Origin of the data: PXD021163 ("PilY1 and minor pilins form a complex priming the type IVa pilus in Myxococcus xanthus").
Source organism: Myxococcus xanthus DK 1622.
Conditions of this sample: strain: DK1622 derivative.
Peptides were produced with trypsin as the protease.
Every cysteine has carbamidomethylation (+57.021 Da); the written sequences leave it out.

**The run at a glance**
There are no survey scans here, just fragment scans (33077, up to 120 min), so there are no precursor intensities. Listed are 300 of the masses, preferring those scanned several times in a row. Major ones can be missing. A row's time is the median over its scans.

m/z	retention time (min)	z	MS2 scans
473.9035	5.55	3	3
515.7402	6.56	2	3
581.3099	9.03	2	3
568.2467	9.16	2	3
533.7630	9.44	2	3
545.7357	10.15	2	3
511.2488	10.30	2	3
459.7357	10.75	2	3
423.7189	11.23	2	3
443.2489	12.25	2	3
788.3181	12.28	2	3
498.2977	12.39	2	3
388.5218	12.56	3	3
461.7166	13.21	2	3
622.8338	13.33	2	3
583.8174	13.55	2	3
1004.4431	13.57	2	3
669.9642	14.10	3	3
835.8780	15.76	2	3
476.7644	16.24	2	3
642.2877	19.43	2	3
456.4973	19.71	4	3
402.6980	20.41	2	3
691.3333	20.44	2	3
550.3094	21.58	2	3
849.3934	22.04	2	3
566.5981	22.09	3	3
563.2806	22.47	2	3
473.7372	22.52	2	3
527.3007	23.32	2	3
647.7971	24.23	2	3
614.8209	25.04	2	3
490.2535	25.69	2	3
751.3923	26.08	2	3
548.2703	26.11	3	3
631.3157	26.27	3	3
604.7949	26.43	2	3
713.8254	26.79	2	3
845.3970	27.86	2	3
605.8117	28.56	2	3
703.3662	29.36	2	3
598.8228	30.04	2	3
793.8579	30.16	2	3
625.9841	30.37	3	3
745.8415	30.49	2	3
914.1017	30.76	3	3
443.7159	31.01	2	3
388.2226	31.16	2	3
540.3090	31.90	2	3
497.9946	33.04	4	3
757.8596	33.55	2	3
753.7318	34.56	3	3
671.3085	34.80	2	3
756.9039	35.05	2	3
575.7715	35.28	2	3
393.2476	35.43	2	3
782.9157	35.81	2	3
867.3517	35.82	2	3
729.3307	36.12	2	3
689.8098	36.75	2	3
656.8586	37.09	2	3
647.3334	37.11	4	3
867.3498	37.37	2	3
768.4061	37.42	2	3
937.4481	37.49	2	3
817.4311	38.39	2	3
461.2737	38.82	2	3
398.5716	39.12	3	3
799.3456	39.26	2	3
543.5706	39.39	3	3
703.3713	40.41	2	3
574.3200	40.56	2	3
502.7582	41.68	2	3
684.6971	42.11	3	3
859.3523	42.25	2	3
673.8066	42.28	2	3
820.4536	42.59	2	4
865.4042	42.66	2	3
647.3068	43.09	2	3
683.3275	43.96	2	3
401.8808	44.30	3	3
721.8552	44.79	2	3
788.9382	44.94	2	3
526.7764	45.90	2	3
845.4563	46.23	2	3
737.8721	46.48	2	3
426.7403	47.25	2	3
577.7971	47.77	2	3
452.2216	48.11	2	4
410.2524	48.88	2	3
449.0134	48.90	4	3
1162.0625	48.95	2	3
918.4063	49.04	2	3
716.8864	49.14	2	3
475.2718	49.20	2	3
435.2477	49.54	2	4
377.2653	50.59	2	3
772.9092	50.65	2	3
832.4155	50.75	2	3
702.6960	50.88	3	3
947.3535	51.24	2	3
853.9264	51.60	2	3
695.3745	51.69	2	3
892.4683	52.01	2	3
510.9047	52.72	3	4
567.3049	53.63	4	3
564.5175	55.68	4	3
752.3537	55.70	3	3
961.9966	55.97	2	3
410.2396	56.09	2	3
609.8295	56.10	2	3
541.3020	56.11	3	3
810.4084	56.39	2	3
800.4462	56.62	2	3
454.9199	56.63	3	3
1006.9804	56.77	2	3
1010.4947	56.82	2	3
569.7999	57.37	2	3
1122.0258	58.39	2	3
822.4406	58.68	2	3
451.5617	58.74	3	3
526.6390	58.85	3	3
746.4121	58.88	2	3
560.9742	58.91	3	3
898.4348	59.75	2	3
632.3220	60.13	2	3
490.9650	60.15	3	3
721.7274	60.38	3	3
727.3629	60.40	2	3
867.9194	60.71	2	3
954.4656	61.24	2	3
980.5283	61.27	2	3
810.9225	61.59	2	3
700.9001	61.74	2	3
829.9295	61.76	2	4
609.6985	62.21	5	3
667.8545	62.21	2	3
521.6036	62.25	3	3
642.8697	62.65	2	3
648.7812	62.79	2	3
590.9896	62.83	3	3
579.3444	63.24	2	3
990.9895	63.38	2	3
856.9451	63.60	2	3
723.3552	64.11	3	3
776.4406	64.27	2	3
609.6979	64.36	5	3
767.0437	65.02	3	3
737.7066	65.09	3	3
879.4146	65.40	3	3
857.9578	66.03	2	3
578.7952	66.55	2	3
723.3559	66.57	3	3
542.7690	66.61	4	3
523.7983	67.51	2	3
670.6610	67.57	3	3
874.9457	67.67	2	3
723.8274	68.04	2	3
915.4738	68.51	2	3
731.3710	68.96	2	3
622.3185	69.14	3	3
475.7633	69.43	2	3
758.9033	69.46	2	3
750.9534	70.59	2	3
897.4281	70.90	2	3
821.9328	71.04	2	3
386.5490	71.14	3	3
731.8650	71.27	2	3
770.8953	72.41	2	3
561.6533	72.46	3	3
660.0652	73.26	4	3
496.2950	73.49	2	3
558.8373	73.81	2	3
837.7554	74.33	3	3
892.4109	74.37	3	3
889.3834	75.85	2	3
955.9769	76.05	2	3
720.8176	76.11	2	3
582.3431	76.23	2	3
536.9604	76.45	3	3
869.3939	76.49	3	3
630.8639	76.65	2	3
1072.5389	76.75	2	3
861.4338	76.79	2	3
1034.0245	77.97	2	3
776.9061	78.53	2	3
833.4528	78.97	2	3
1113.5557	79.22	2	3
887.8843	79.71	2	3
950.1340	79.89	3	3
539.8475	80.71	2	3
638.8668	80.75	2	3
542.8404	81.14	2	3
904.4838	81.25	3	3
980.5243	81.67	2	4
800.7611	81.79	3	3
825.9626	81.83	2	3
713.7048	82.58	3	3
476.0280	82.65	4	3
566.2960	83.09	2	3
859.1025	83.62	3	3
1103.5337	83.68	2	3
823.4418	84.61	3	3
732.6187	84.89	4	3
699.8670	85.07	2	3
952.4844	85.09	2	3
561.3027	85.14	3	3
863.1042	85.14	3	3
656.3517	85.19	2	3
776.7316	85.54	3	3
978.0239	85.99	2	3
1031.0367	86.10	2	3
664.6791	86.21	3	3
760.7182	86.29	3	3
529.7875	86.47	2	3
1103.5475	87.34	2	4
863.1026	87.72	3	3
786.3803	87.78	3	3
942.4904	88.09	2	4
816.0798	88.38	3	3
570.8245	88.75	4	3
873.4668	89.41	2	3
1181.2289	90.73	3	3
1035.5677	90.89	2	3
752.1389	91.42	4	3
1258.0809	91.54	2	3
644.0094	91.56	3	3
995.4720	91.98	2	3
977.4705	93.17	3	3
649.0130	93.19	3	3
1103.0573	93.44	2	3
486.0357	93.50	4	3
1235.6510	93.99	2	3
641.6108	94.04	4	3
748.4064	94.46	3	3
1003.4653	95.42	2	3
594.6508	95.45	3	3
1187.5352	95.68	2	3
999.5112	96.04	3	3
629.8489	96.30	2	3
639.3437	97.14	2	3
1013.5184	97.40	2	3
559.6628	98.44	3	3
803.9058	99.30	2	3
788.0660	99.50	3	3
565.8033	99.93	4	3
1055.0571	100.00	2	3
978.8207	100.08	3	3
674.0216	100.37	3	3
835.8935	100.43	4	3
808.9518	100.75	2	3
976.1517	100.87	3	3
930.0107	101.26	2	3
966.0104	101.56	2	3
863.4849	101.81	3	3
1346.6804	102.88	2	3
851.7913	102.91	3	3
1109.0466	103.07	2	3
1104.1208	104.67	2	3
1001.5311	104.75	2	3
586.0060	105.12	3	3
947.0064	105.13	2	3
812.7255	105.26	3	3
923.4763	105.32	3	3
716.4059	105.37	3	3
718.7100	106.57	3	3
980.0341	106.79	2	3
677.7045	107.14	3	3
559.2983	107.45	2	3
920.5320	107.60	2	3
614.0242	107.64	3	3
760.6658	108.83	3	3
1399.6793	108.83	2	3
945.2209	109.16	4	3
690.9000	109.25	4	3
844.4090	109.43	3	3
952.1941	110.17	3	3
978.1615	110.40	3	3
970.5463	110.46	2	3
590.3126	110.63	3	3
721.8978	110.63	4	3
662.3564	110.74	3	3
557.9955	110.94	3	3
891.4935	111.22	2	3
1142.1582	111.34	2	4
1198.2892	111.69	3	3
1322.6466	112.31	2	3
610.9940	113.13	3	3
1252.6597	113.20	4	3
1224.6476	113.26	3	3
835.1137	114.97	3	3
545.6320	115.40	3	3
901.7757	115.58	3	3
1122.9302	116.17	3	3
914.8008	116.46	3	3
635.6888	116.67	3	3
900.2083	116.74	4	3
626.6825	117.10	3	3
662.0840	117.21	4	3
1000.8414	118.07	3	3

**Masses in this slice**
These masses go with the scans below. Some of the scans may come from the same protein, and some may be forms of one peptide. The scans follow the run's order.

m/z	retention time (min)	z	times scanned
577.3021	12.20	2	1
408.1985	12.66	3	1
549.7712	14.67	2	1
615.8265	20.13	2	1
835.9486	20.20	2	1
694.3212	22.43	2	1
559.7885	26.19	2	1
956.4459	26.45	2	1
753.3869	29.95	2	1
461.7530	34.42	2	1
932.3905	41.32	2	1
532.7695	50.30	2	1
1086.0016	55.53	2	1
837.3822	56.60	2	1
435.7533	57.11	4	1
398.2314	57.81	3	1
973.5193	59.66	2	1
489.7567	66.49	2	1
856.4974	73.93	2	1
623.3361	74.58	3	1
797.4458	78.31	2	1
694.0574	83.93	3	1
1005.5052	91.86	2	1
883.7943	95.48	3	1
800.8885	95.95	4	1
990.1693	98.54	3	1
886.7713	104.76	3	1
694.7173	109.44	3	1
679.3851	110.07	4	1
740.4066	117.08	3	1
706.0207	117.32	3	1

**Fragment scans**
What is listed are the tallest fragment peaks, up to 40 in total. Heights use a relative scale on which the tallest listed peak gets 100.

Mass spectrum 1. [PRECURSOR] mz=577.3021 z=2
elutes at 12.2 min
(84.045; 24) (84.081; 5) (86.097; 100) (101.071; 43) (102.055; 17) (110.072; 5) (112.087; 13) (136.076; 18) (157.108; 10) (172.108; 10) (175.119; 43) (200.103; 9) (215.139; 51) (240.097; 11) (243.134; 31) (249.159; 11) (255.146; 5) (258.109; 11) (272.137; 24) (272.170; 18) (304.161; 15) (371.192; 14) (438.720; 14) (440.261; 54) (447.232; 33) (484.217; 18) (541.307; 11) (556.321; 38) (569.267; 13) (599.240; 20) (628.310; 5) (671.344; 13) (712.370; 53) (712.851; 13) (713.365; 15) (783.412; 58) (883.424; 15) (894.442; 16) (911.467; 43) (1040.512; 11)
Assigned peaks:
mz,ion
175.119,y1+
272.170,y2+
440.261,y4+
541.307,y5+
712.370,y7+
783.412,y8+
911.467,y9+
1040.512,y10+
243.134,b2+
371.192,b3+
157.108,y1-H2O+
255.146,y2-NH3+
894.442,y9-NH3+
447.232,y9-H2O++
215.139,a2+
172.108,int(QA-CO)
200.103,int(QA)
240.097,int(EQ-H2O)
258.109,int(EQ)
84.045,immonium E-H2O
86.097,immonium L/I
101.071,immonium Q
102.055,immonium E
112.087,immonium R-NH3
First choice: IEQAGNTPAPR, probability 99%
From: Non-ribosomal peptide synthase (MXAN_4601, Q1D3K4)

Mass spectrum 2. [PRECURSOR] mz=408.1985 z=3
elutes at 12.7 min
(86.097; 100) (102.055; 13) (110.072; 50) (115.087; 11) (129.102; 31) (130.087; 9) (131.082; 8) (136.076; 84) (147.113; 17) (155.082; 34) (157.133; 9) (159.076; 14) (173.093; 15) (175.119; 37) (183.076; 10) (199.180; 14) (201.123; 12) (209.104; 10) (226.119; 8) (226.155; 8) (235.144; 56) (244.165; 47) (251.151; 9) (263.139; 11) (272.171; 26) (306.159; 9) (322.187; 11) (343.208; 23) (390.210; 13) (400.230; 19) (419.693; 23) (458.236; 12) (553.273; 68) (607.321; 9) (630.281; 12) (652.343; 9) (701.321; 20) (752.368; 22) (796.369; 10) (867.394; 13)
Assigned peaks:
mz,ion
175.119,y1+
272.171,y2+
343.208,y3+
458.236,y4+
630.281,y6+
701.321,y7+
419.693,y8++
183.076,b2-H2O+
102.055,a1+
173.093,a2+
322.187,int(ALH)
86.097,immonium L/I
110.072,immonium H
First choice: EAALHAGDDAPR, probability 99%
From: Tetratricopeptide repeat/ClpX C4-type zinc finger protein (MXAN_4216, Q1D4N2)

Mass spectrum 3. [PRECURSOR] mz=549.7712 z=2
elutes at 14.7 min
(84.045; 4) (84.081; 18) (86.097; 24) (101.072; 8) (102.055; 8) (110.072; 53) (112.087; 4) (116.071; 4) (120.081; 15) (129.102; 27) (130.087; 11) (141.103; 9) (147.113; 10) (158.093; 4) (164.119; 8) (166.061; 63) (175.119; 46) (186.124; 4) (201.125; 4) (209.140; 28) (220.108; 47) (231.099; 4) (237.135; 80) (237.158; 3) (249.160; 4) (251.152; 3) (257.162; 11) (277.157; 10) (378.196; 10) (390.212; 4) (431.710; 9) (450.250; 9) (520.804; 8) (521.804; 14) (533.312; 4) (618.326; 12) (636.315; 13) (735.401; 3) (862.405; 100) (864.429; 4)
Assigned peaks:
mz,ion
175.119,y1+
450.250,y4+
636.315,y6+
862.405,y8+
431.710,y8++
237.135,b2+
158.093,y1-NH3+
209.140,a2+
84.045,immonium E-H2O
102.055,immonium E
110.072,immonium H
112.087,immonium R-NH3
120.081,immonium F
First choice: VHPEGEAGFR, probability 90%
From: Non-ribosomal peptide synthase (MXAN_4601, Q1D3K4)

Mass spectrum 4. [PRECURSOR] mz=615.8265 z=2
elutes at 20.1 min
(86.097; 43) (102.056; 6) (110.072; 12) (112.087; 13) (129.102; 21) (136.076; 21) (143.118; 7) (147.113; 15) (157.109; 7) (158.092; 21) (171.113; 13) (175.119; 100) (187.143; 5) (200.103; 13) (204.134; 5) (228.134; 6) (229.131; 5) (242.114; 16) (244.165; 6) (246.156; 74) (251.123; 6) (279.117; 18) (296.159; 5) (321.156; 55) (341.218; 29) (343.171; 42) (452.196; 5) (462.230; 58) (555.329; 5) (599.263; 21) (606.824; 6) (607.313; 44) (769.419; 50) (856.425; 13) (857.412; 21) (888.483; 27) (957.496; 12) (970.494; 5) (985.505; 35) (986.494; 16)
Assigned peaks:
mz,ion
175.119,y1+
246.156,y2+
462.230,y4+
888.483,y8+
343.171,b3+
555.329,b5+
769.419,b7+
985.505,b9+
157.109,y1-H2O+
158.092,y1-NH3+
229.131,y2-NH3+
986.494,y9-NH3+
957.496,a9+
606.824,precursor-H2O++
607.313,precursor-NH3++
86.097,immonium L/I
102.056,immonium E
112.087,immonium R-NH3
First choice: RADVLVDSEAR, probability 99%
From: Non-ribosomal peptide synthase (MXAN_4601, Q1D3K4)

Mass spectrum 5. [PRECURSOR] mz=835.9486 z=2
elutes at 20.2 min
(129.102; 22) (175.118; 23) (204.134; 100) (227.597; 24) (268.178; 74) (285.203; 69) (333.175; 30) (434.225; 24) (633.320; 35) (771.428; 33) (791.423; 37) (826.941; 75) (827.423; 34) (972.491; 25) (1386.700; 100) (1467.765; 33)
Assigned peaks:
mz,ion
204.134,y2+
333.175,y3+
434.225,y4+
633.320,y7+
1386.700,y14+
285.203,b2+
1467.765,b14+
129.102,y1-H2O+
268.178,b2-NH3+
826.941,precursor-H2O++
First choice: KRPPVMVTEAGATEGK, probability 90%
From: Acetylglutamate kinase (argB, Q1D264)

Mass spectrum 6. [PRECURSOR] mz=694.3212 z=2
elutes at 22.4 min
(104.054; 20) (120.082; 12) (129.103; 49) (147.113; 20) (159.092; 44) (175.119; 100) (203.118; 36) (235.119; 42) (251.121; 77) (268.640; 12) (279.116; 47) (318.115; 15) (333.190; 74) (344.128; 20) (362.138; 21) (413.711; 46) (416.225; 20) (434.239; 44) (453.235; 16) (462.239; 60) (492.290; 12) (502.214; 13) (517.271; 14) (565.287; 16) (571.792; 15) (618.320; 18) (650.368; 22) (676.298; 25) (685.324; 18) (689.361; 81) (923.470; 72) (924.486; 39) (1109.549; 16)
Assigned peaks:
mz,ion
175.119,y1+
416.225,y4+
517.271,y5+
618.320,y6+
689.361,y7+
413.711,y8++
923.470,y9+
462.239,y9++
279.116,b2+
453.235,y9-H2O++
251.121,a2+
685.324,precursor-H2O++
235.119,int(PH)
104.054,immonium M
120.082,immonium F
First choice: FMADPHATTPGSR, probability 90%
From: Non-ribosomal peptide synthase (MXAN_4601, Q1D3K4)

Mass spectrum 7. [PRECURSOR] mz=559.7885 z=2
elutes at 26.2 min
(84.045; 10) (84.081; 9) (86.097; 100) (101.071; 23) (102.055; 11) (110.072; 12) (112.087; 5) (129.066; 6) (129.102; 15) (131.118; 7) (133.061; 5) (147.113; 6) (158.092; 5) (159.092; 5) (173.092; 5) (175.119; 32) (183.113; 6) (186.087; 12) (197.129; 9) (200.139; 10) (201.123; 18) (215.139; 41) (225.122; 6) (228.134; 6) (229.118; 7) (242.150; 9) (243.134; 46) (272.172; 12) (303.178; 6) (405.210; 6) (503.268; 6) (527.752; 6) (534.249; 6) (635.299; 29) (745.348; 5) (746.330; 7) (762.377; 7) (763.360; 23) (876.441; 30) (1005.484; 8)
Assigned peaks:
mz,ion
175.119,y1+
405.210,y3+
534.249,y4+
635.299,y5+
763.360,y6+
876.441,y7+
1005.484,y8+
243.134,b2+
158.092,y1-NH3+
745.348,y6-H2O+
746.330,y6-NH3+
225.122,b2-H2O+
215.139,a2+
242.150,int(LQ)
84.045,immonium E-H2O
86.097,immonium L/I
101.071,immonium Q
102.055,immonium E
112.087,immonium R-NH3
First choice: LELQTETER, probability 99%
From: Non-ribosomal peptide synthase (MXAN_4601, Q1D3K4)

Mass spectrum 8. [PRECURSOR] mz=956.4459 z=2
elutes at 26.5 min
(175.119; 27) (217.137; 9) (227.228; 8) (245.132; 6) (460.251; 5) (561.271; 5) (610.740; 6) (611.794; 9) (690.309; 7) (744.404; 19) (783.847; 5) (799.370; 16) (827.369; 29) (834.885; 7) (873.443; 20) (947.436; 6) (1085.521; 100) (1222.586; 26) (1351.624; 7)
Assigned peaks:
mz,ion
175.119,y1+
460.251,y4+
744.404,y7+
873.443,y8+
1085.521,y10+
1222.586,y11+
611.794,y11++
1351.624,y12+
245.132,b2+
561.271,b5+
690.309,b6+
827.369,b7+
217.137,a2+
947.436,precursor-H2O++
First choice: MITSQEHPDEGQVAVDR, probability 99%
From: Probable ATP-binding protein YbiT (MXAN_0622, Q1DEN3)

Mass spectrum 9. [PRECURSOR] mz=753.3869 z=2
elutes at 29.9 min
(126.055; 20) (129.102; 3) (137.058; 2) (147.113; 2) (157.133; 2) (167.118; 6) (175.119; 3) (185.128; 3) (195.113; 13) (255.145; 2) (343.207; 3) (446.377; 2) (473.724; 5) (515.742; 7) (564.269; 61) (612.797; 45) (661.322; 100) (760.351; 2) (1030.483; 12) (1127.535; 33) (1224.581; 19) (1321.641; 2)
Assigned peaks:
mz,ion
175.119,y1+
343.207,y3+
1030.483,y10+
515.742,y10++
1127.535,y11+
564.269,y11++
1224.581,y12+
612.797,y12++
1321.641,y13+
661.322,y13++
185.128,b2+
255.145,y2-NH3+
167.118,b2-H2O+
157.133,a2+
195.113,int(PP)
First choice: ALPPPPSSTEGEAPR, probability 90%
From: Non-ribosomal peptide synthase (MXAN_4601, Q1D3K4)

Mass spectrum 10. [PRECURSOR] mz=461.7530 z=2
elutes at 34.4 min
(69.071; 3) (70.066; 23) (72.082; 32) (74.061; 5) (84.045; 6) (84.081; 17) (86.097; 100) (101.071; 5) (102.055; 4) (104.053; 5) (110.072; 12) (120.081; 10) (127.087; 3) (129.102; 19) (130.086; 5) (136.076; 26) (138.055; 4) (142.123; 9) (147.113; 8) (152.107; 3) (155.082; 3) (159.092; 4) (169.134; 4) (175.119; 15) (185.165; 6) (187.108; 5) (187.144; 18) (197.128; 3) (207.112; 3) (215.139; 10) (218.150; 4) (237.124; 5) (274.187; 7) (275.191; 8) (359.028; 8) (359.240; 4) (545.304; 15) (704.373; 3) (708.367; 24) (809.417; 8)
Assigned peaks:
mz,ion
175.119,y1+
359.240,y3+
545.304,y5+
708.367,y6+
809.417,y7+
215.139,b2+
197.128,b2-H2O+
187.144,a2+
74.061,immonium T
84.045,immonium E-H2O
86.097,immonium L/I
102.055,immonium E
136.076,immonium Y
First choice: LTYGELAR, probability 95%
From: Non-ribosomal peptide synthase (MXAN_4601, Q1D3K4)

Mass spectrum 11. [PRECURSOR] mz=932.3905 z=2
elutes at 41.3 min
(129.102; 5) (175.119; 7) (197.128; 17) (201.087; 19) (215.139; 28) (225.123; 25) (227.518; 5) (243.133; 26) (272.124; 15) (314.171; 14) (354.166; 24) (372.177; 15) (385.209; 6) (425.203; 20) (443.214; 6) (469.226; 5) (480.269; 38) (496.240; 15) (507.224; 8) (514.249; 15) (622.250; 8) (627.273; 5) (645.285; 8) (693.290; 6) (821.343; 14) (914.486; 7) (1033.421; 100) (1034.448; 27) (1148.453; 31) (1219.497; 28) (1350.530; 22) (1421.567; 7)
Assigned peaks:
mz,ion
507.224,y4+
622.250,y5+
693.290,y6+
821.343,y7+
1033.421,y9+
1148.453,y10+
1219.497,y11+
1350.530,y12+
1421.567,y13+
243.133,b2+
372.177,b3+
443.214,b4+
514.249,b5+
645.285,b6+
129.102,y1-H2O+
225.123,b2-H2O+
354.166,b3-H2O+
425.203,b4-H2O+
496.240,b5-H2O+
627.273,b6-H2O+
215.139,a2+
201.087,int(EA)
272.124,int(EAA)
314.171,int(LEA)
385.209,int(LEAA)
First choice: ELEAAMADPDQADNMDK, probability 99%
From: Probable ATP-binding protein YbiT (MXAN_0622, Q1DEN3)

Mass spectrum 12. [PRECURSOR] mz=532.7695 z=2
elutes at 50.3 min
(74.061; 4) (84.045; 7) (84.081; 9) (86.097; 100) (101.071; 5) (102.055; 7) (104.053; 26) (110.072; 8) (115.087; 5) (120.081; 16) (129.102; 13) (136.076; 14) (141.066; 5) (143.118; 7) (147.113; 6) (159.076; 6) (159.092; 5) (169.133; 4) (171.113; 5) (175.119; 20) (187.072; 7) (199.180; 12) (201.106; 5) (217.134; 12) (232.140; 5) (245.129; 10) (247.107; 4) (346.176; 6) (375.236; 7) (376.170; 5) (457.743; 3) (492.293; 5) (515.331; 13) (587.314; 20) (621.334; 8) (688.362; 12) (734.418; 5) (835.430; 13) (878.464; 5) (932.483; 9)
Assigned peaks:
mz,ion
175.119,y1+
232.140,y2+
492.293,y4+
621.334,y5+
734.418,y6+
878.464,y8+
187.072,b2+
159.076,a2+
143.118,int(LG-CO)
171.113,int(LG)
84.045,immonium E-H2O
86.097,immonium L/I
102.055,immonium E
120.081,immonium F
First choice: ADGSIEFLGR, probability 65% / ADGSLEFLGR, probability 25%
From: Non-ribosomal peptide synthase (MXAN_4601, Q1D3K4)

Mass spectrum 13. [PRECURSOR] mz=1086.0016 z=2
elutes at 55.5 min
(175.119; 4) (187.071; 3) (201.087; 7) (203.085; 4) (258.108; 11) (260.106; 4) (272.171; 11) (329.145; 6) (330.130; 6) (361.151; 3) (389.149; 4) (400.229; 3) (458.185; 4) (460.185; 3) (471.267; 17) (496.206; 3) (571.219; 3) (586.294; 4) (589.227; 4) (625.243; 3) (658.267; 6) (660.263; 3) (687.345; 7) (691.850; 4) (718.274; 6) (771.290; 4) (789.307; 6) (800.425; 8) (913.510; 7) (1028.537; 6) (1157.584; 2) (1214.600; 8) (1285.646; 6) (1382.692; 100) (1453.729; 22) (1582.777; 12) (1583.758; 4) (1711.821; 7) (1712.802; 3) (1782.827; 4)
Assigned peaks:
mz,ion
175.119,y1+
272.171,y2+
400.229,y3+
471.267,y4+
586.294,y5+
687.345,y6+
800.425,y7+
913.510,y8+
1028.537,y9+
1157.584,y10+
1214.600,y11+
1285.646,y12+
1382.692,y13+
691.850,y13++
1453.729,y14+
1582.777,y15+
1711.821,y16+
203.085,b2+
260.106,b3+
389.149,b4+
460.185,b5+
589.227,b6+
718.274,b7+
789.307,b8+
571.219,b6-H2O+
771.290,b8-H2O+
361.151,a4+
187.071,int(GE)
201.087,int(EA)
258.108,int(AGE)
329.145,int(AGEA)
330.130,int(EAE)
First choice: MAGEAEEAPAGEDILTDAQPR, probability 99%
From: Tetratricopeptide repeat/ClpX C4-type zinc finger protein (MXAN_4216, Q1D4N2)

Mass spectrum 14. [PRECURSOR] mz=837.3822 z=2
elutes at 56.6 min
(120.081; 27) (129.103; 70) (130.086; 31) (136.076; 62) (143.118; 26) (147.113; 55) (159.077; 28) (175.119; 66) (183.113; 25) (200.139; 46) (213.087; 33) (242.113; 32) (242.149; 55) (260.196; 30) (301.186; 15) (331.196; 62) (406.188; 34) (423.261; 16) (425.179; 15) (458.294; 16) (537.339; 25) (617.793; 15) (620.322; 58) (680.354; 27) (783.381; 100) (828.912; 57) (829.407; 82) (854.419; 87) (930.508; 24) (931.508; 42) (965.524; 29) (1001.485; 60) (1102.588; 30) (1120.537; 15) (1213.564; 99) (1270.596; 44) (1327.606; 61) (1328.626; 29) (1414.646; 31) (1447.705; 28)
Assigned peaks:
mz,ion
175.119,y1+
406.188,y3+
620.322,y5+
783.381,y6+
854.419,y7+
1001.485,y8+
1213.564,y10+
1270.596,y11+
1327.606,y12+
1414.646,y13+
159.077,b2+
242.113,b3-H2O+
213.087,int(PD)
120.081,immonium F
136.076,immonium Y
First choice: GTTSGGPDFAYTLCAR, probability 99%
From: Non-ribosomal peptide synthase (MXAN_4601, Q1D3K4)
Likely interfering peptide: QVTEDHSLLNDYLK (2+), giving y1+ 147.113, y2+ 260.196, y3+ 423.261, y8+ 965.524, y9+ 1102.588, y12+ 1447.705

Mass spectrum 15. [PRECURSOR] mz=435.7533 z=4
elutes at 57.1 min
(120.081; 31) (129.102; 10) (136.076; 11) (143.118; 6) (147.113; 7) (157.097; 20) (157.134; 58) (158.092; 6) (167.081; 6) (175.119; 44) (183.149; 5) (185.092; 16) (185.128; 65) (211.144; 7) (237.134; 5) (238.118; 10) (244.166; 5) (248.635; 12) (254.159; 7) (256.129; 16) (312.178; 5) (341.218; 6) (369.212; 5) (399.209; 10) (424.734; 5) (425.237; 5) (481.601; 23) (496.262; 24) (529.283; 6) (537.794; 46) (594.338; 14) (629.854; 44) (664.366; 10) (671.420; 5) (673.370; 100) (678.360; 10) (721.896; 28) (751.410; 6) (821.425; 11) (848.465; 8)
Assigned peaks:
mz,ion
175.119,y1+
312.178,y2+
399.209,y3+
496.262,y4+
248.635,y4++
821.425,y7+
537.794,y9++
594.338,y10++
629.854,y11++
673.370,y12++
721.896,y13++
481.601,y13+++
185.128,b2+
158.092,y1-NH3+
529.283,y9-NH3++
664.366,y12-H2O++
157.134,a2+
157.097,int(PS-CO)
167.081,int(PS-H2O)
183.149,int(LP-CO)
185.092,int(PS)
211.144,int(LP)
238.118,int(PSA-H2O)
254.159,int(PR)
256.129,int(PSA)
369.212,int(ALPS)
First choice: LALPSALPRPEVPSHR, probability 99%
From: Non-ribosomal peptide synthase (MXAN_4601, Q1D3K4)

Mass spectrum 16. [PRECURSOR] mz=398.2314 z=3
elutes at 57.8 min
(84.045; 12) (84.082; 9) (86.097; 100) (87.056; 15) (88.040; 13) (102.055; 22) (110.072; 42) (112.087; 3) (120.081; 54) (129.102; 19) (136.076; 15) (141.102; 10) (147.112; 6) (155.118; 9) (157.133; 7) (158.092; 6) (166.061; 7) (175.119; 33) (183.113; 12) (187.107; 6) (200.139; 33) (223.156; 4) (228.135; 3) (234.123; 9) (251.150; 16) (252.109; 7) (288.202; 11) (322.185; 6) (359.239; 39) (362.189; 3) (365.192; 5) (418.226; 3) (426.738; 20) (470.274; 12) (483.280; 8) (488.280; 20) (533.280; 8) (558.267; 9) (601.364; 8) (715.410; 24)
Assigned peaks:
mz,ion
175.119,y1+
288.202,y2+
359.239,y3+
488.280,y4+
601.364,y5+
715.410,y6+
426.738,y7++
483.280,y8++
228.135,b2+
158.092,y1-NH3+
470.274,y4-H2O+
418.226,y7-NH3++
87.056,a1+
200.139,a2+
223.156,int(LH-CO)
251.150,int(LH)
252.109,int(HN)
365.192,int(LHN)
84.045,immonium E-H2O
86.097,immonium L/I
102.055,immonium E
110.072,immonium H
112.087,immonium R-NH3
First choice: NLLHNLEAIR, probability 99%
From: Non-ribosomal peptide synthase (MXAN_4601, Q1D3K4)

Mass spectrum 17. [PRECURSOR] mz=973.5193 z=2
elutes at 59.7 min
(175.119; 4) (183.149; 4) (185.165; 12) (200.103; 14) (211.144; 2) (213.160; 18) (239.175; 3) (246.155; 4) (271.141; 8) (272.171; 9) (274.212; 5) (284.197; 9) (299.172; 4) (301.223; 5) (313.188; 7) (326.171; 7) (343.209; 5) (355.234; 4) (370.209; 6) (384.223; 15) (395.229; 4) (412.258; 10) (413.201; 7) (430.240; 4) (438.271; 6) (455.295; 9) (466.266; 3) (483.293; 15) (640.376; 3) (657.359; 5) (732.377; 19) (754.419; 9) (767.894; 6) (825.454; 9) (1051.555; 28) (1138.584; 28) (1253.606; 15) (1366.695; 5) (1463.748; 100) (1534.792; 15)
Assigned peaks:
mz,ion
175.119,y1+
272.171,y2+
343.209,y3+
430.240,y4+
640.376,y6+
754.419,y8+
825.454,y9+
1051.555,y11+
1138.584,y12+
1253.606,y13+
1366.695,y14+
1463.748,y15+
732.377,y15++
1534.792,y16+
767.894,y16++
213.160,b2+
284.197,b3+
412.258,b4+
483.293,b5+
395.229,b4-NH3+
466.266,b5-NH3+
185.165,a2+
455.295,a5+
183.149,int(PL-CO)
200.103,int(AQ)
211.144,int(PL)
271.141,int(AQA)
313.188,int(LAQ)
326.171,int(PLD)
384.223,int(LAQA)
413.201,int(PLDS)
First choice: VLAQAPLDSPEAGGPLSAPR, probability 99%
From: Non-ribosomal peptide synthase (MXAN_4601, Q1D3K4)

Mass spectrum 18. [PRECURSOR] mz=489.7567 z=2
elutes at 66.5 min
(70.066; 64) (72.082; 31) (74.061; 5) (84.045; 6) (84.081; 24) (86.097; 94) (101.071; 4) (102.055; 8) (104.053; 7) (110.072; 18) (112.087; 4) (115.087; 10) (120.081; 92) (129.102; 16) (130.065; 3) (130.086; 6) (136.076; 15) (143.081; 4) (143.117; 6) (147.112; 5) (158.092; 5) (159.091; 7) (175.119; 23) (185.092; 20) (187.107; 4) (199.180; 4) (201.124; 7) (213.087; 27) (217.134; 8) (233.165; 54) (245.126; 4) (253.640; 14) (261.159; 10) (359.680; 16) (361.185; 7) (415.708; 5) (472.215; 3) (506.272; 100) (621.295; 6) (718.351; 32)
Assigned peaks:
mz,ion
175.119,y1+
506.272,y4+
253.640,y4++
621.295,y5+
718.351,y6+
359.680,y6++
261.159,b2+
158.092,y1-NH3+
245.126,y2-NH3+
233.165,a2+
185.092,int(PD-CO)
213.087,int(PD)
70.066,immonium P
86.097,immonium L/I
112.087,immonium R-NH3
120.081,immonium F
First choice: FLPDPFSR, probability 95%
From: Non-ribosomal peptide synthase (MXAN_4601, Q1D3K4)

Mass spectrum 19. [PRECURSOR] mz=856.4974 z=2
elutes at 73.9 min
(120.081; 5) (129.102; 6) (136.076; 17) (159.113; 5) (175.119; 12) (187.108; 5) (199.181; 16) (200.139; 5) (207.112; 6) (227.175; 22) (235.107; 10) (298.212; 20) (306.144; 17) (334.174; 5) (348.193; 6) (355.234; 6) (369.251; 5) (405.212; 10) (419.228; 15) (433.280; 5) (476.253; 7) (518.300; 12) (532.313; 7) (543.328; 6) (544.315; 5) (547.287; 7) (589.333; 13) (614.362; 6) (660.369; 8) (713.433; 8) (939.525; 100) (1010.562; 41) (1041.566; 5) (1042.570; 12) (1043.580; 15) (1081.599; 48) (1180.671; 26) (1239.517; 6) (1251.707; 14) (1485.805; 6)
Assigned peaks:
mz,ion
175.119,y1+
543.328,y5+
614.362,y6+
713.433,y7+
939.525,y9+
1010.562,y10+
1081.599,y11+
1180.671,y12+
1251.707,y13+
1485.805,y15+
227.175,b2+
298.212,b3+
532.313,b5+
199.181,a2+
207.112,int(AY-CO)
235.107,int(AY)
306.144,int(AYA)
334.174,int(YAV)
348.193,int(IAY)
405.212,int(AYAV)
419.228,int(IAYA)
136.076,immonium Y
First choice: LIAYAVAAPEVAPSALR, probability 90%
From: Non-ribosomal peptide synthase (MXAN_4601, Q1D3K4)

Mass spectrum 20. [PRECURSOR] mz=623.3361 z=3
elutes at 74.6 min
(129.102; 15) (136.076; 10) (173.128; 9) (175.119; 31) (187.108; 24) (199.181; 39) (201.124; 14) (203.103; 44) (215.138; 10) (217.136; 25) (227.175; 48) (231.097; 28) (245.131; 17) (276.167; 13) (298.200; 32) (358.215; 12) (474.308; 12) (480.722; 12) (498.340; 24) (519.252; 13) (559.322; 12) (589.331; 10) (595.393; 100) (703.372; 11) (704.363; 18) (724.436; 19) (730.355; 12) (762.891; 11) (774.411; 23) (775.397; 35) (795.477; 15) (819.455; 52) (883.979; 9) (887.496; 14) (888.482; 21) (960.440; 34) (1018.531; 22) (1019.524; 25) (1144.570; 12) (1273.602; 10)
Assigned peaks:
mz,ion
175.119,y1+
498.340,y4+
595.393,y5+
298.200,y5++
724.436,y6+
795.477,y7+
819.455,y14++
883.979,y15++
231.097,b2+
960.440,b8+
480.722,b8++
1144.570,b10+
1273.602,b11+
203.103,a2+
199.181,int(LL-CO)
227.175,int(LL)
245.131,int(PF)
First choice: TEAERPFELAEPPLLR, probability 99%
From: Non-ribosomal peptide synthase (MXAN_4601, Q1D3K4)

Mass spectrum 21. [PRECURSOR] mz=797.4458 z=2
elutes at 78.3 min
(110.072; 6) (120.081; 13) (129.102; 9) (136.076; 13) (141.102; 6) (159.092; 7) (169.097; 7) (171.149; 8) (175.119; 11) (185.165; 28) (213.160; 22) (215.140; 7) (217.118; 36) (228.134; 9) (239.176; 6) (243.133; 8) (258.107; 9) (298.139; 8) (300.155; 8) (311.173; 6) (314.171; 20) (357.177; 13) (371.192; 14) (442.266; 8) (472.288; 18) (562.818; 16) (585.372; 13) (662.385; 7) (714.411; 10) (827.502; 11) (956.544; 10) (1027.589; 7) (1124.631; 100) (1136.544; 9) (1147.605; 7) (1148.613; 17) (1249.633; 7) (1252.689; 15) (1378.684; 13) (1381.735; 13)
Assigned peaks:
mz,ion
175.119,y1+
472.288,y4+
585.372,y5+
714.411,y6+
827.502,y7+
956.544,y8+
1027.589,y9+
1124.631,y10+
562.818,y10++
1252.689,y12+
1381.735,y13+
213.160,b2+
185.165,a2+
141.102,int(AP-CO)
169.097,int(AP)
215.140,int(LE-CO)
243.133,int(LE)
258.107,int(EGA)
298.139,int(PAE)
300.155,int(LEG)
314.171,int(AEL)
371.192,int(LEGA)
First choice: VLEGAPAELELPLSR, probability 99%
From: Non-ribosomal peptide synthase (MXAN_4601, Q1D3K4)

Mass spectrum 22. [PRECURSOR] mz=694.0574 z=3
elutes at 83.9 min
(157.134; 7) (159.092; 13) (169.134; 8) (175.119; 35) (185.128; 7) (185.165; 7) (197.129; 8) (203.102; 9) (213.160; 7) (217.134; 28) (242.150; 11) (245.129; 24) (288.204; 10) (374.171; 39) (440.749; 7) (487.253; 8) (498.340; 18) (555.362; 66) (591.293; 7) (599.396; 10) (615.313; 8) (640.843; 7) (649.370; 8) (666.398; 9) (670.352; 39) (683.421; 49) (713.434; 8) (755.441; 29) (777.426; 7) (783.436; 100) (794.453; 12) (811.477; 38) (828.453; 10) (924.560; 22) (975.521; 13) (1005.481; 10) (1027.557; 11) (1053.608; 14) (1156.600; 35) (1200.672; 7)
Assigned peaks:
mz,ion
175.119,y1+
288.204,y2+
498.340,y4+
555.362,y5+
683.421,y6+
811.477,y7+
924.560,y8+
1053.608,y9+
1200.672,y10+
649.370,y11++
670.352,b6+
783.436,b7+
440.749,b8++
1027.557,b9+
1156.600,b10+
666.398,y6-NH3+
794.453,y7-NH3+
975.521,y17-NH3++
755.441,a7+
157.134,int(AL-CO)
185.128,int(AL)
217.134,int(PF-CO)
242.150,int(LQ)
245.129,int(PF)
374.171,int(PFE)
487.253,int(LPFE)
615.313,int(PFELQ)
First choice: LREEAALPFELQQGPLLR, probability 99%
From: Non-ribosomal peptide synthase (MXAN_4601, Q1D3K4)

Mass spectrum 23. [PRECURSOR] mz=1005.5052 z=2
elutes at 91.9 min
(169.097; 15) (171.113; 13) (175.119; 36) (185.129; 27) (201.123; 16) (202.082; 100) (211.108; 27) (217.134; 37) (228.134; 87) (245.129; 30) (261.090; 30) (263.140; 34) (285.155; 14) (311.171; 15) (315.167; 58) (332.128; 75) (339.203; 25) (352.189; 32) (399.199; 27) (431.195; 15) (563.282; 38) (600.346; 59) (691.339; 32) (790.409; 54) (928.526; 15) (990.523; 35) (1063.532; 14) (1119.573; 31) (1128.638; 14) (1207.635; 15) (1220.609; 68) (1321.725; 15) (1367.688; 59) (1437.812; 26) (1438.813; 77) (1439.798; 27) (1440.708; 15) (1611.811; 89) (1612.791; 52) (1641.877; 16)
Assigned peaks:
mz,ion
563.282,y5+
691.339,y6+
790.409,y7+
990.523,y9+
1119.573,y10+
1367.688,y12+
1611.811,y14+
228.134,b2+
285.155,b3+
399.199,b4+
1220.609,b11+
211.108,b2-NH3+
First choice: VQGNPFFTESIVQGMVEK, probability 99%
From: Tetratricopeptide repeat protein (MXAN_4545, Q1D3R0)

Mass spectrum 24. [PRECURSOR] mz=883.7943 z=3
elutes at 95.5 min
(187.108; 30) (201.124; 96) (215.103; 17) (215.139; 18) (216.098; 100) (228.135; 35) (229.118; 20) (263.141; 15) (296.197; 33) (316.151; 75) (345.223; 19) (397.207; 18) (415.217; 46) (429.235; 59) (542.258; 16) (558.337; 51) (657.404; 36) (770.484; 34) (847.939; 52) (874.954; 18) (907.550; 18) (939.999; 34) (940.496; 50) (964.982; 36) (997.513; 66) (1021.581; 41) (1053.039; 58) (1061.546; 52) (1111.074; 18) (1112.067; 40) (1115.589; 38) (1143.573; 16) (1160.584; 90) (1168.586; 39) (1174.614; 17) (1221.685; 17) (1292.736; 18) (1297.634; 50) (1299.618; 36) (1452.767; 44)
Assigned peaks:
mz,ion
345.223,y3+
558.337,y5+
657.404,y6+
770.484,y7+
907.550,y8+
1021.581,y9+
1221.685,y11+
1292.736,y12+
1452.767,y13+
847.939,y15++
939.999,y17++
997.513,y18++
1061.546,y19++
1111.074,y20++
1168.586,y21++
201.124,b2+
429.235,b4+
874.954,y16-NH3++
1053.039,y19-NH3++
296.197,b3-H2O+
187.108,int(DV-CO)
215.103,int(DV)
228.135,int(VQ)
229.118,int(ID)
316.151,int(SID)
415.217,int(SIDV)
940.496,y17++ isotope
First choice: ISIDVQDLANQCASLNHLVNVAVR, probability 99%
From: Tetratricopeptide repeat protein (MXAN_4545, Q1D3R0)

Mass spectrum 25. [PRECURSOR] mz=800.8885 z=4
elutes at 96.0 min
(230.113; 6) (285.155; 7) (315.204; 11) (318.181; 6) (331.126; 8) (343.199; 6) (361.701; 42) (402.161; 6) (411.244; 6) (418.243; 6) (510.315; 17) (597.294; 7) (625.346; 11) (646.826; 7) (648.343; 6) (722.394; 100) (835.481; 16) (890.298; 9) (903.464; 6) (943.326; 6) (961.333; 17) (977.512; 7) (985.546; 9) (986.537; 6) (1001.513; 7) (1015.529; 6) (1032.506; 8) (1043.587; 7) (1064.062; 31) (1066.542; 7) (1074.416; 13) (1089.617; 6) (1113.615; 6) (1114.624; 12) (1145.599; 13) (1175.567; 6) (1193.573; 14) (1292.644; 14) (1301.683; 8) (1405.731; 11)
Assigned peaks:
mz,ion
411.244,y3+
510.315,y4+
625.346,y5+
722.394,y6+
361.701,y6++
835.481,y7+
418.243,y7++
1015.529,y19++
1064.062,y20++
331.126,b4+
402.161,b5+
890.298,b9+
961.333,b10+
1074.416,b11+
943.326,b10-H2O+
343.199,int(SGVV)
First choice: SGADADDEEALPASGVVHSLESEVLPDVVHR, probability 90%
From: Tetratricopeptide repeat/ClpX C4-type zinc finger protein (MXAN_4216, Q1D4N2)

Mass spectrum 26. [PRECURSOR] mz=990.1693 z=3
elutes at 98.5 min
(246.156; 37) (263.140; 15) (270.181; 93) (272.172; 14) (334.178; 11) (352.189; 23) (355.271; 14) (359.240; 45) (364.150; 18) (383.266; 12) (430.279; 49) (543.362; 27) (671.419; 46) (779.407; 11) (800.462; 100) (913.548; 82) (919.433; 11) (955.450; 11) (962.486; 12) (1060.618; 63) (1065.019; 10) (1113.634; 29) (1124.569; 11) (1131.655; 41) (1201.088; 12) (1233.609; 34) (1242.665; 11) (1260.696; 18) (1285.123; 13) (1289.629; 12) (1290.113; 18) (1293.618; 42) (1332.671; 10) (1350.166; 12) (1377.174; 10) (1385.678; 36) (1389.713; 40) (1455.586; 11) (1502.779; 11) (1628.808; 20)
Assigned peaks:
mz,ion
246.156,y2+
359.240,y3+
430.279,y4+
543.362,y5+
671.419,y6+
800.462,y7+
913.548,y8+
1060.618,y9+
1131.655,y10+
1260.696,y11+
1065.019,y19++
1293.618,y24++
1350.166,y25++
1385.678,y26++
270.181,b3+
383.266,b4+
919.433,b18++
1113.634,y10-H2O+
1285.123,y24-NH3++
1377.174,y26-NH3++
355.271,a4+
First choice: VVALGETGLHTGGEEEEEAFLEQLALAR, probability 99%
From: Hydrolase, TatD family (MXAN_1382, Q1DCI4)

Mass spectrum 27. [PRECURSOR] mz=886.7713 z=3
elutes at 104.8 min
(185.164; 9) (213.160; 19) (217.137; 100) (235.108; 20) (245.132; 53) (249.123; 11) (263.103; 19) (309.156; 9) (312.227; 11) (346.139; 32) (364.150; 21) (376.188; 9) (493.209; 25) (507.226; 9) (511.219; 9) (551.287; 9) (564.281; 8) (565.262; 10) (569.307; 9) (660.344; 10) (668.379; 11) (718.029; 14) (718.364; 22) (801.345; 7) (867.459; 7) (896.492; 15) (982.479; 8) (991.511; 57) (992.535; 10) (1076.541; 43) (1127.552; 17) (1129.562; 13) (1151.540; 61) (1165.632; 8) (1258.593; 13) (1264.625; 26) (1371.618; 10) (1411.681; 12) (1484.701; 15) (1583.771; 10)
Assigned peaks:
mz,ion
565.262,y5+
1127.552,y10+
564.281,y10++
1371.618,y12+
1484.701,y13+
1583.771,y14+
1076.541,y19++
245.132,b2+
507.226,b4+
660.344,y6-H2O+
217.137,a2+
309.156,int(PPN)
376.188,int(LFD)
569.307,int(PPNFL)
668.379,int(PPNFLV)
First choice: MLFDPPNFLVLDEPTNHLDMATK, probability 90%
From: Probable ATP-binding protein YbiT (MXAN_0622, Q1DEN3)

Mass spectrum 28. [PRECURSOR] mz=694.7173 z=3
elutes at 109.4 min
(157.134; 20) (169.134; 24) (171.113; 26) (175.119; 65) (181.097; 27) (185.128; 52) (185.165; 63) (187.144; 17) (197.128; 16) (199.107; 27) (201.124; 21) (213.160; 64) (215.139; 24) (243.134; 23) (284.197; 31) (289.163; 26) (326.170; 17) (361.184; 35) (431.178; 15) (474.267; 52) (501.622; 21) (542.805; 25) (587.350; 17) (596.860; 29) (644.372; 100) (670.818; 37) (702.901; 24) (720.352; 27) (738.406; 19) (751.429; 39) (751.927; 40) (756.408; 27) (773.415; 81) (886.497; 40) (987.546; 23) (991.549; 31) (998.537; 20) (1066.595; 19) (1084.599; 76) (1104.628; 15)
Assigned peaks:
mz,ion
175.119,y1+
361.184,y3+
181.097,y3++
474.267,y4+
587.350,y5+
644.372,y6+
773.415,y7+
886.497,y8+
987.546,y9+
1084.599,y10+
542.805,y10++
213.160,b2+
756.408,b7+
998.537,b9+
1066.595,y10-H2O+
738.406,b7-H2O+
185.165,a2+
157.134,int(AL-CO)
171.113,int(GI)
185.128,int(AL)
187.144,int(LT-CO)
197.128,int(LT-H2O)
199.107,int(PT)
215.139,int(LT)
243.134,int(LE)
284.197,int(GIL)
431.178,int(TEEA)
First choice: LVLTEEALEPTLEGILADR, probability 99%
From: Non-ribosomal peptide synthase (MXAN_4601, Q1D3K4)

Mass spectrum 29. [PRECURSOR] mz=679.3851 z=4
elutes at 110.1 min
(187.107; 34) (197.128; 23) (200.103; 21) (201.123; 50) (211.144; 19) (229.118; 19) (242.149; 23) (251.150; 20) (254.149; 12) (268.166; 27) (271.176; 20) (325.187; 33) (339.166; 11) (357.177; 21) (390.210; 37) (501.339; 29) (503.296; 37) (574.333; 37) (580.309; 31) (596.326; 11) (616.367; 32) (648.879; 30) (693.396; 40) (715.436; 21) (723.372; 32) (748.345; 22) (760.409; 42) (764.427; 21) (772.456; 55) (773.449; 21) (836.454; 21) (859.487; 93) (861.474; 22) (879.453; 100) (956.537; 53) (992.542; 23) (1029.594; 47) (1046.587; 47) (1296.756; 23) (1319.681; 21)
Assigned peaks:
mz,ion
501.339,y5+
616.367,y6+
715.436,y7+
772.456,y8+
859.487,y9+
1029.594,y11+
1296.756,y14+
648.879,y14++
251.150,b2+
580.309,b5+
693.396,b6+
764.427,b7+
879.453,b8+
992.542,b9+
596.326,b11++
1319.681,b13+
197.128,int(VP)
200.103,int(QA)
201.123,int(LS)
242.149,int(LQ)
254.149,int(GVP)
268.166,int(VPA)
325.187,int(AGVP)
First choice: LHTDLLADLQAAGVPAVGLSGVDAGLIK, probability 99%
From: Acetylglutamate kinase (argB, Q1D264)
Likely interfering peptide: EVAGFVLAYEPVWAIGTGR (3+), giving b2+ 229.118, b4+ 357.177, y4+ 390.210, y5+ 503.296, y6+ 574.333, y7+ 760.409, y9+ 956.537

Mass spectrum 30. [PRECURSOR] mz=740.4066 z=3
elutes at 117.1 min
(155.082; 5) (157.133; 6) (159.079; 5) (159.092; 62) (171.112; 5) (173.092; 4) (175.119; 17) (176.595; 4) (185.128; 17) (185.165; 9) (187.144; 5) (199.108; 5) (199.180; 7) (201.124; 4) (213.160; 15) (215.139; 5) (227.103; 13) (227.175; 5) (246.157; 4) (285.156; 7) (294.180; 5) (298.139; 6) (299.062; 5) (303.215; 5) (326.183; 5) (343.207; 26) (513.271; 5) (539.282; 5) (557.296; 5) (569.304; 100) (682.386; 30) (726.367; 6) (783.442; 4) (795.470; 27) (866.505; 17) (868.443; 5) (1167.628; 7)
Assigned peaks:
mz,ion
175.119,y1+
246.157,y2+
343.207,y3+
569.304,y5+
285.156,y5++
682.386,y6+
795.470,y7+
866.505,y8+
173.092,b2+
557.296,b6+
1167.628,b12+
326.183,y3-NH3+
155.082,b2-H2O+
539.282,b6-H2O+
157.133,int(AL-CO)
185.128,int(AL)
185.165,int(VL-CO)
199.108,int(PE-CO)
199.180,int(LL-CO)
201.124,int(TV)
213.160,int(VL)
227.103,int(PE)
227.175,int(LL)
298.139,int(PEA)
159.092,immonium W
First choice: ATVGEVLLSPEAWALLPEPAR, probability 99%
From: Tetratricopeptide repeat protein (MXAN_4545, Q1D3R0)

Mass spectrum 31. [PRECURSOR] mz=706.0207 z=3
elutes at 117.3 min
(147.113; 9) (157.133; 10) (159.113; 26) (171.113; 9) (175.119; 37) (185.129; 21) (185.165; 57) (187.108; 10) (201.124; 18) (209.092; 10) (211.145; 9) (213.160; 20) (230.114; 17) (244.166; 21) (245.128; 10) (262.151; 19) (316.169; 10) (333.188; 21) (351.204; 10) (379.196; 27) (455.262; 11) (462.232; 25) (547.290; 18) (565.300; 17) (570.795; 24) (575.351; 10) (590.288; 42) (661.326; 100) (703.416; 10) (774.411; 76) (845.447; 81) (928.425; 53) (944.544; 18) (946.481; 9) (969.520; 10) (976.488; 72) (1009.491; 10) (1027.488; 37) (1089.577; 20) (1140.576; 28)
Assigned peaks:
mz,ion
175.119,y1+
262.151,y2+
333.188,y3+
462.232,y4+
590.288,y5+
661.326,y6+
774.411,y7+
845.447,y8+
976.488,y9+
1089.577,y10+
928.425,b9+
1027.488,b10+
1140.576,b11+
209.092,b2-H2O+
379.196,b4-H2O+
565.300,b6-H2O+
1009.491,b10-H2O+
157.133,int(AL-CO)
159.113,int(VS-CO)
171.113,int(AV)
185.129,int(AL)
185.165,int(VL-CO)
187.108,int(VS)
213.160,int(VL)
316.169,int(LMA)
First choice: EPAVSVSEEVLMALAQEASR, probability 90%
From: Tetratricopeptide repeat/ClpX C4-type zinc finger protein (MXAN_4216, Q1D4N2)

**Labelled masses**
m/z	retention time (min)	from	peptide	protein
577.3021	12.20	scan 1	IEQAGNTPAPR	Non-ribosomal peptide synthase (Q1D3K4)
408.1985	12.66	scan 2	EAALHAGDDAPR	Tetratricopeptide repeat/ClpX C4-type zinc finger protein (Q1D4N2)
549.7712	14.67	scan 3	VHPEGEAGFR	Non-ribosomal peptide synthase (Q1D3K4)
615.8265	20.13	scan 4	RADVLVDSEAR	Non-ribosomal peptide synthase (Q1D3K4)
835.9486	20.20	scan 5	KRPPVMVTEAGATEGK	argB
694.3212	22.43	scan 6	FMADPHATTPGSR	Non-ribosomal peptide synthase (Q1D3K4)
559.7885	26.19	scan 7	LELQTETER	Non-ribosomal peptide synthase (Q1D3K4)
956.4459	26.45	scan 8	MITSQEHPDEGQVAVDR	Probable ATP-binding protein YbiT (Q1DEN3)
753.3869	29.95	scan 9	ALPPPPSSTEGEAPR	Non-ribosomal peptide synthase (Q1D3K4)
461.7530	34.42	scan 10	LTYGELAR	Non-ribosomal peptide synthase (Q1D3K4)
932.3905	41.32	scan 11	ELEAAMADPDQADNMDK	Probable ATP-binding protein YbiT (Q1DEN3)
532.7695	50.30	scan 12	ADGSIEFLGR (I or L uncertain)	Non-ribosomal peptide synthase (Q1D3K4)
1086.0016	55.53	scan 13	MAGEAEEAPAGEDILTDAQPR	Tetratricopeptide repeat/ClpX C4-type zinc finger protein (Q1D4N2)
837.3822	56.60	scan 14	GTTSGGPDFAYTLCAR	Non-ribosomal peptide synthase (Q1D3K4)
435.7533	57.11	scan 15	LALPSALPRPEVPSHR	Non-ribosomal peptide synthase (Q1D3K4)
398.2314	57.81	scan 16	NLLHNLEAIR	Non-ribosomal peptide synthase (Q1D3K4)
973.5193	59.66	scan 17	VLAQAPLDSPEAGGPLSAPR	Non-ribosomal peptide synthase (Q1D3K4)
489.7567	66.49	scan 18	FLPDPFSR	Non-ribosomal peptide synthase (Q1D3K4)
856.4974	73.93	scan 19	LIAYAVAAPEVAPSALR	Non-ribosomal peptide synthase (Q1D3K4)
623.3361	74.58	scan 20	TEAERPFELAEPPLLR	Non-ribosomal peptide synthase (Q1D3K4)
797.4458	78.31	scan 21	VLEGAPAELELPLSR	Non-ribosomal peptide synthase (Q1D3K4)
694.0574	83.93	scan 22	LREEAALPFELQQGPLLR	Non-ribosomal peptide synthase (Q1D3K4)
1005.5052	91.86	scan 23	VQGNPFFTESIVQGMVEK	Tetratricopeptide repeat protein (Q1D3R0)
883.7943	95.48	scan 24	ISIDVQDLANQCASLNHLVNVAVR	Tetratricopeptide repeat protein (Q1D3R0)
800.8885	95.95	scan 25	SGADADDEEALPASGVVHSLESEVLPDVVHR	Tetratricopeptide repeat/ClpX C4-type zinc finger protein (Q1D4N2)
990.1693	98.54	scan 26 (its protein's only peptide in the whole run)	VVALGETGLHTGGEEEEEAFLEQLALAR	Hydrolase, TatD family (Q1DCI4) (rests on one peptide)
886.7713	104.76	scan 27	MLFDPPNFLVLDEPTNHLDMATK	Probable ATP-binding protein YbiT (Q1DEN3)
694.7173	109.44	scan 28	LVLTEEALEPTLEGILADR	Non-ribosomal peptide synthase (Q1D3K4)
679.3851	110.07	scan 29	LHTDLLADLQAAGVPAVGLSGVDAGLIK	argB
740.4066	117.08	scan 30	ATVGEVLLSPEAWALLPEPAR	Tetratricopeptide repeat protein (Q1D3R0)
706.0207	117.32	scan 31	EPAVSVSEEVLMALAQEASR	Tetratricopeptide repeat/ClpX C4-type zinc finger protein (Q1D4N2)

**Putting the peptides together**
- Scans 1, 3, 4, 6, 7, 9, 10, 12, 14, 15, 16, 17, 18, 19, 20, 21, 22 and 28: 18 peptides of Non-ribosomal peptide synthase (MXAN_4601, Q1D3K4). These scans cover residues 191-200, 261-276, 757-766, 782-799, 1245-1255, 1522-1534, 1600-1616, 1650-1664, 1733-1743, 1953-1967, 2240-2247, 2314-2332, 2577-2584, 2601-2610, 2706-2725, 2916-2931, 3021-3036 and 3249-3257 of its 3292 residues.
- Scans 2, 13, 25 and 31: 4 peptides of Tetratricopeptide repeat/ClpX C4-type zinc finger protein (MXAN_4216, Q1D4N2). These scans cover residues 114-144, 154-165, 243-263 and 506-525 of its 565 residues.
- Scans 5 and 29: 2 peptides of Acetylglutamate kinase (argB, Q1D264). These scans cover residues 104-131 and 134-149 of its 308 residues.
- Scans 8, 11 and 27: 3 peptides of Probable ATP-binding protein YbiT (MXAN_0622, Q1DEN3). These scans cover residues 46-62, 101-117 and 456-478 of its 540 residues.
- Scans 23, 24 and 30: 3 peptides of Tetratricopeptide repeat protein (MXAN_4545, Q1D3R0). These scans cover residues 186-206, 699-716 and 1223-1246 of its 1420 residues.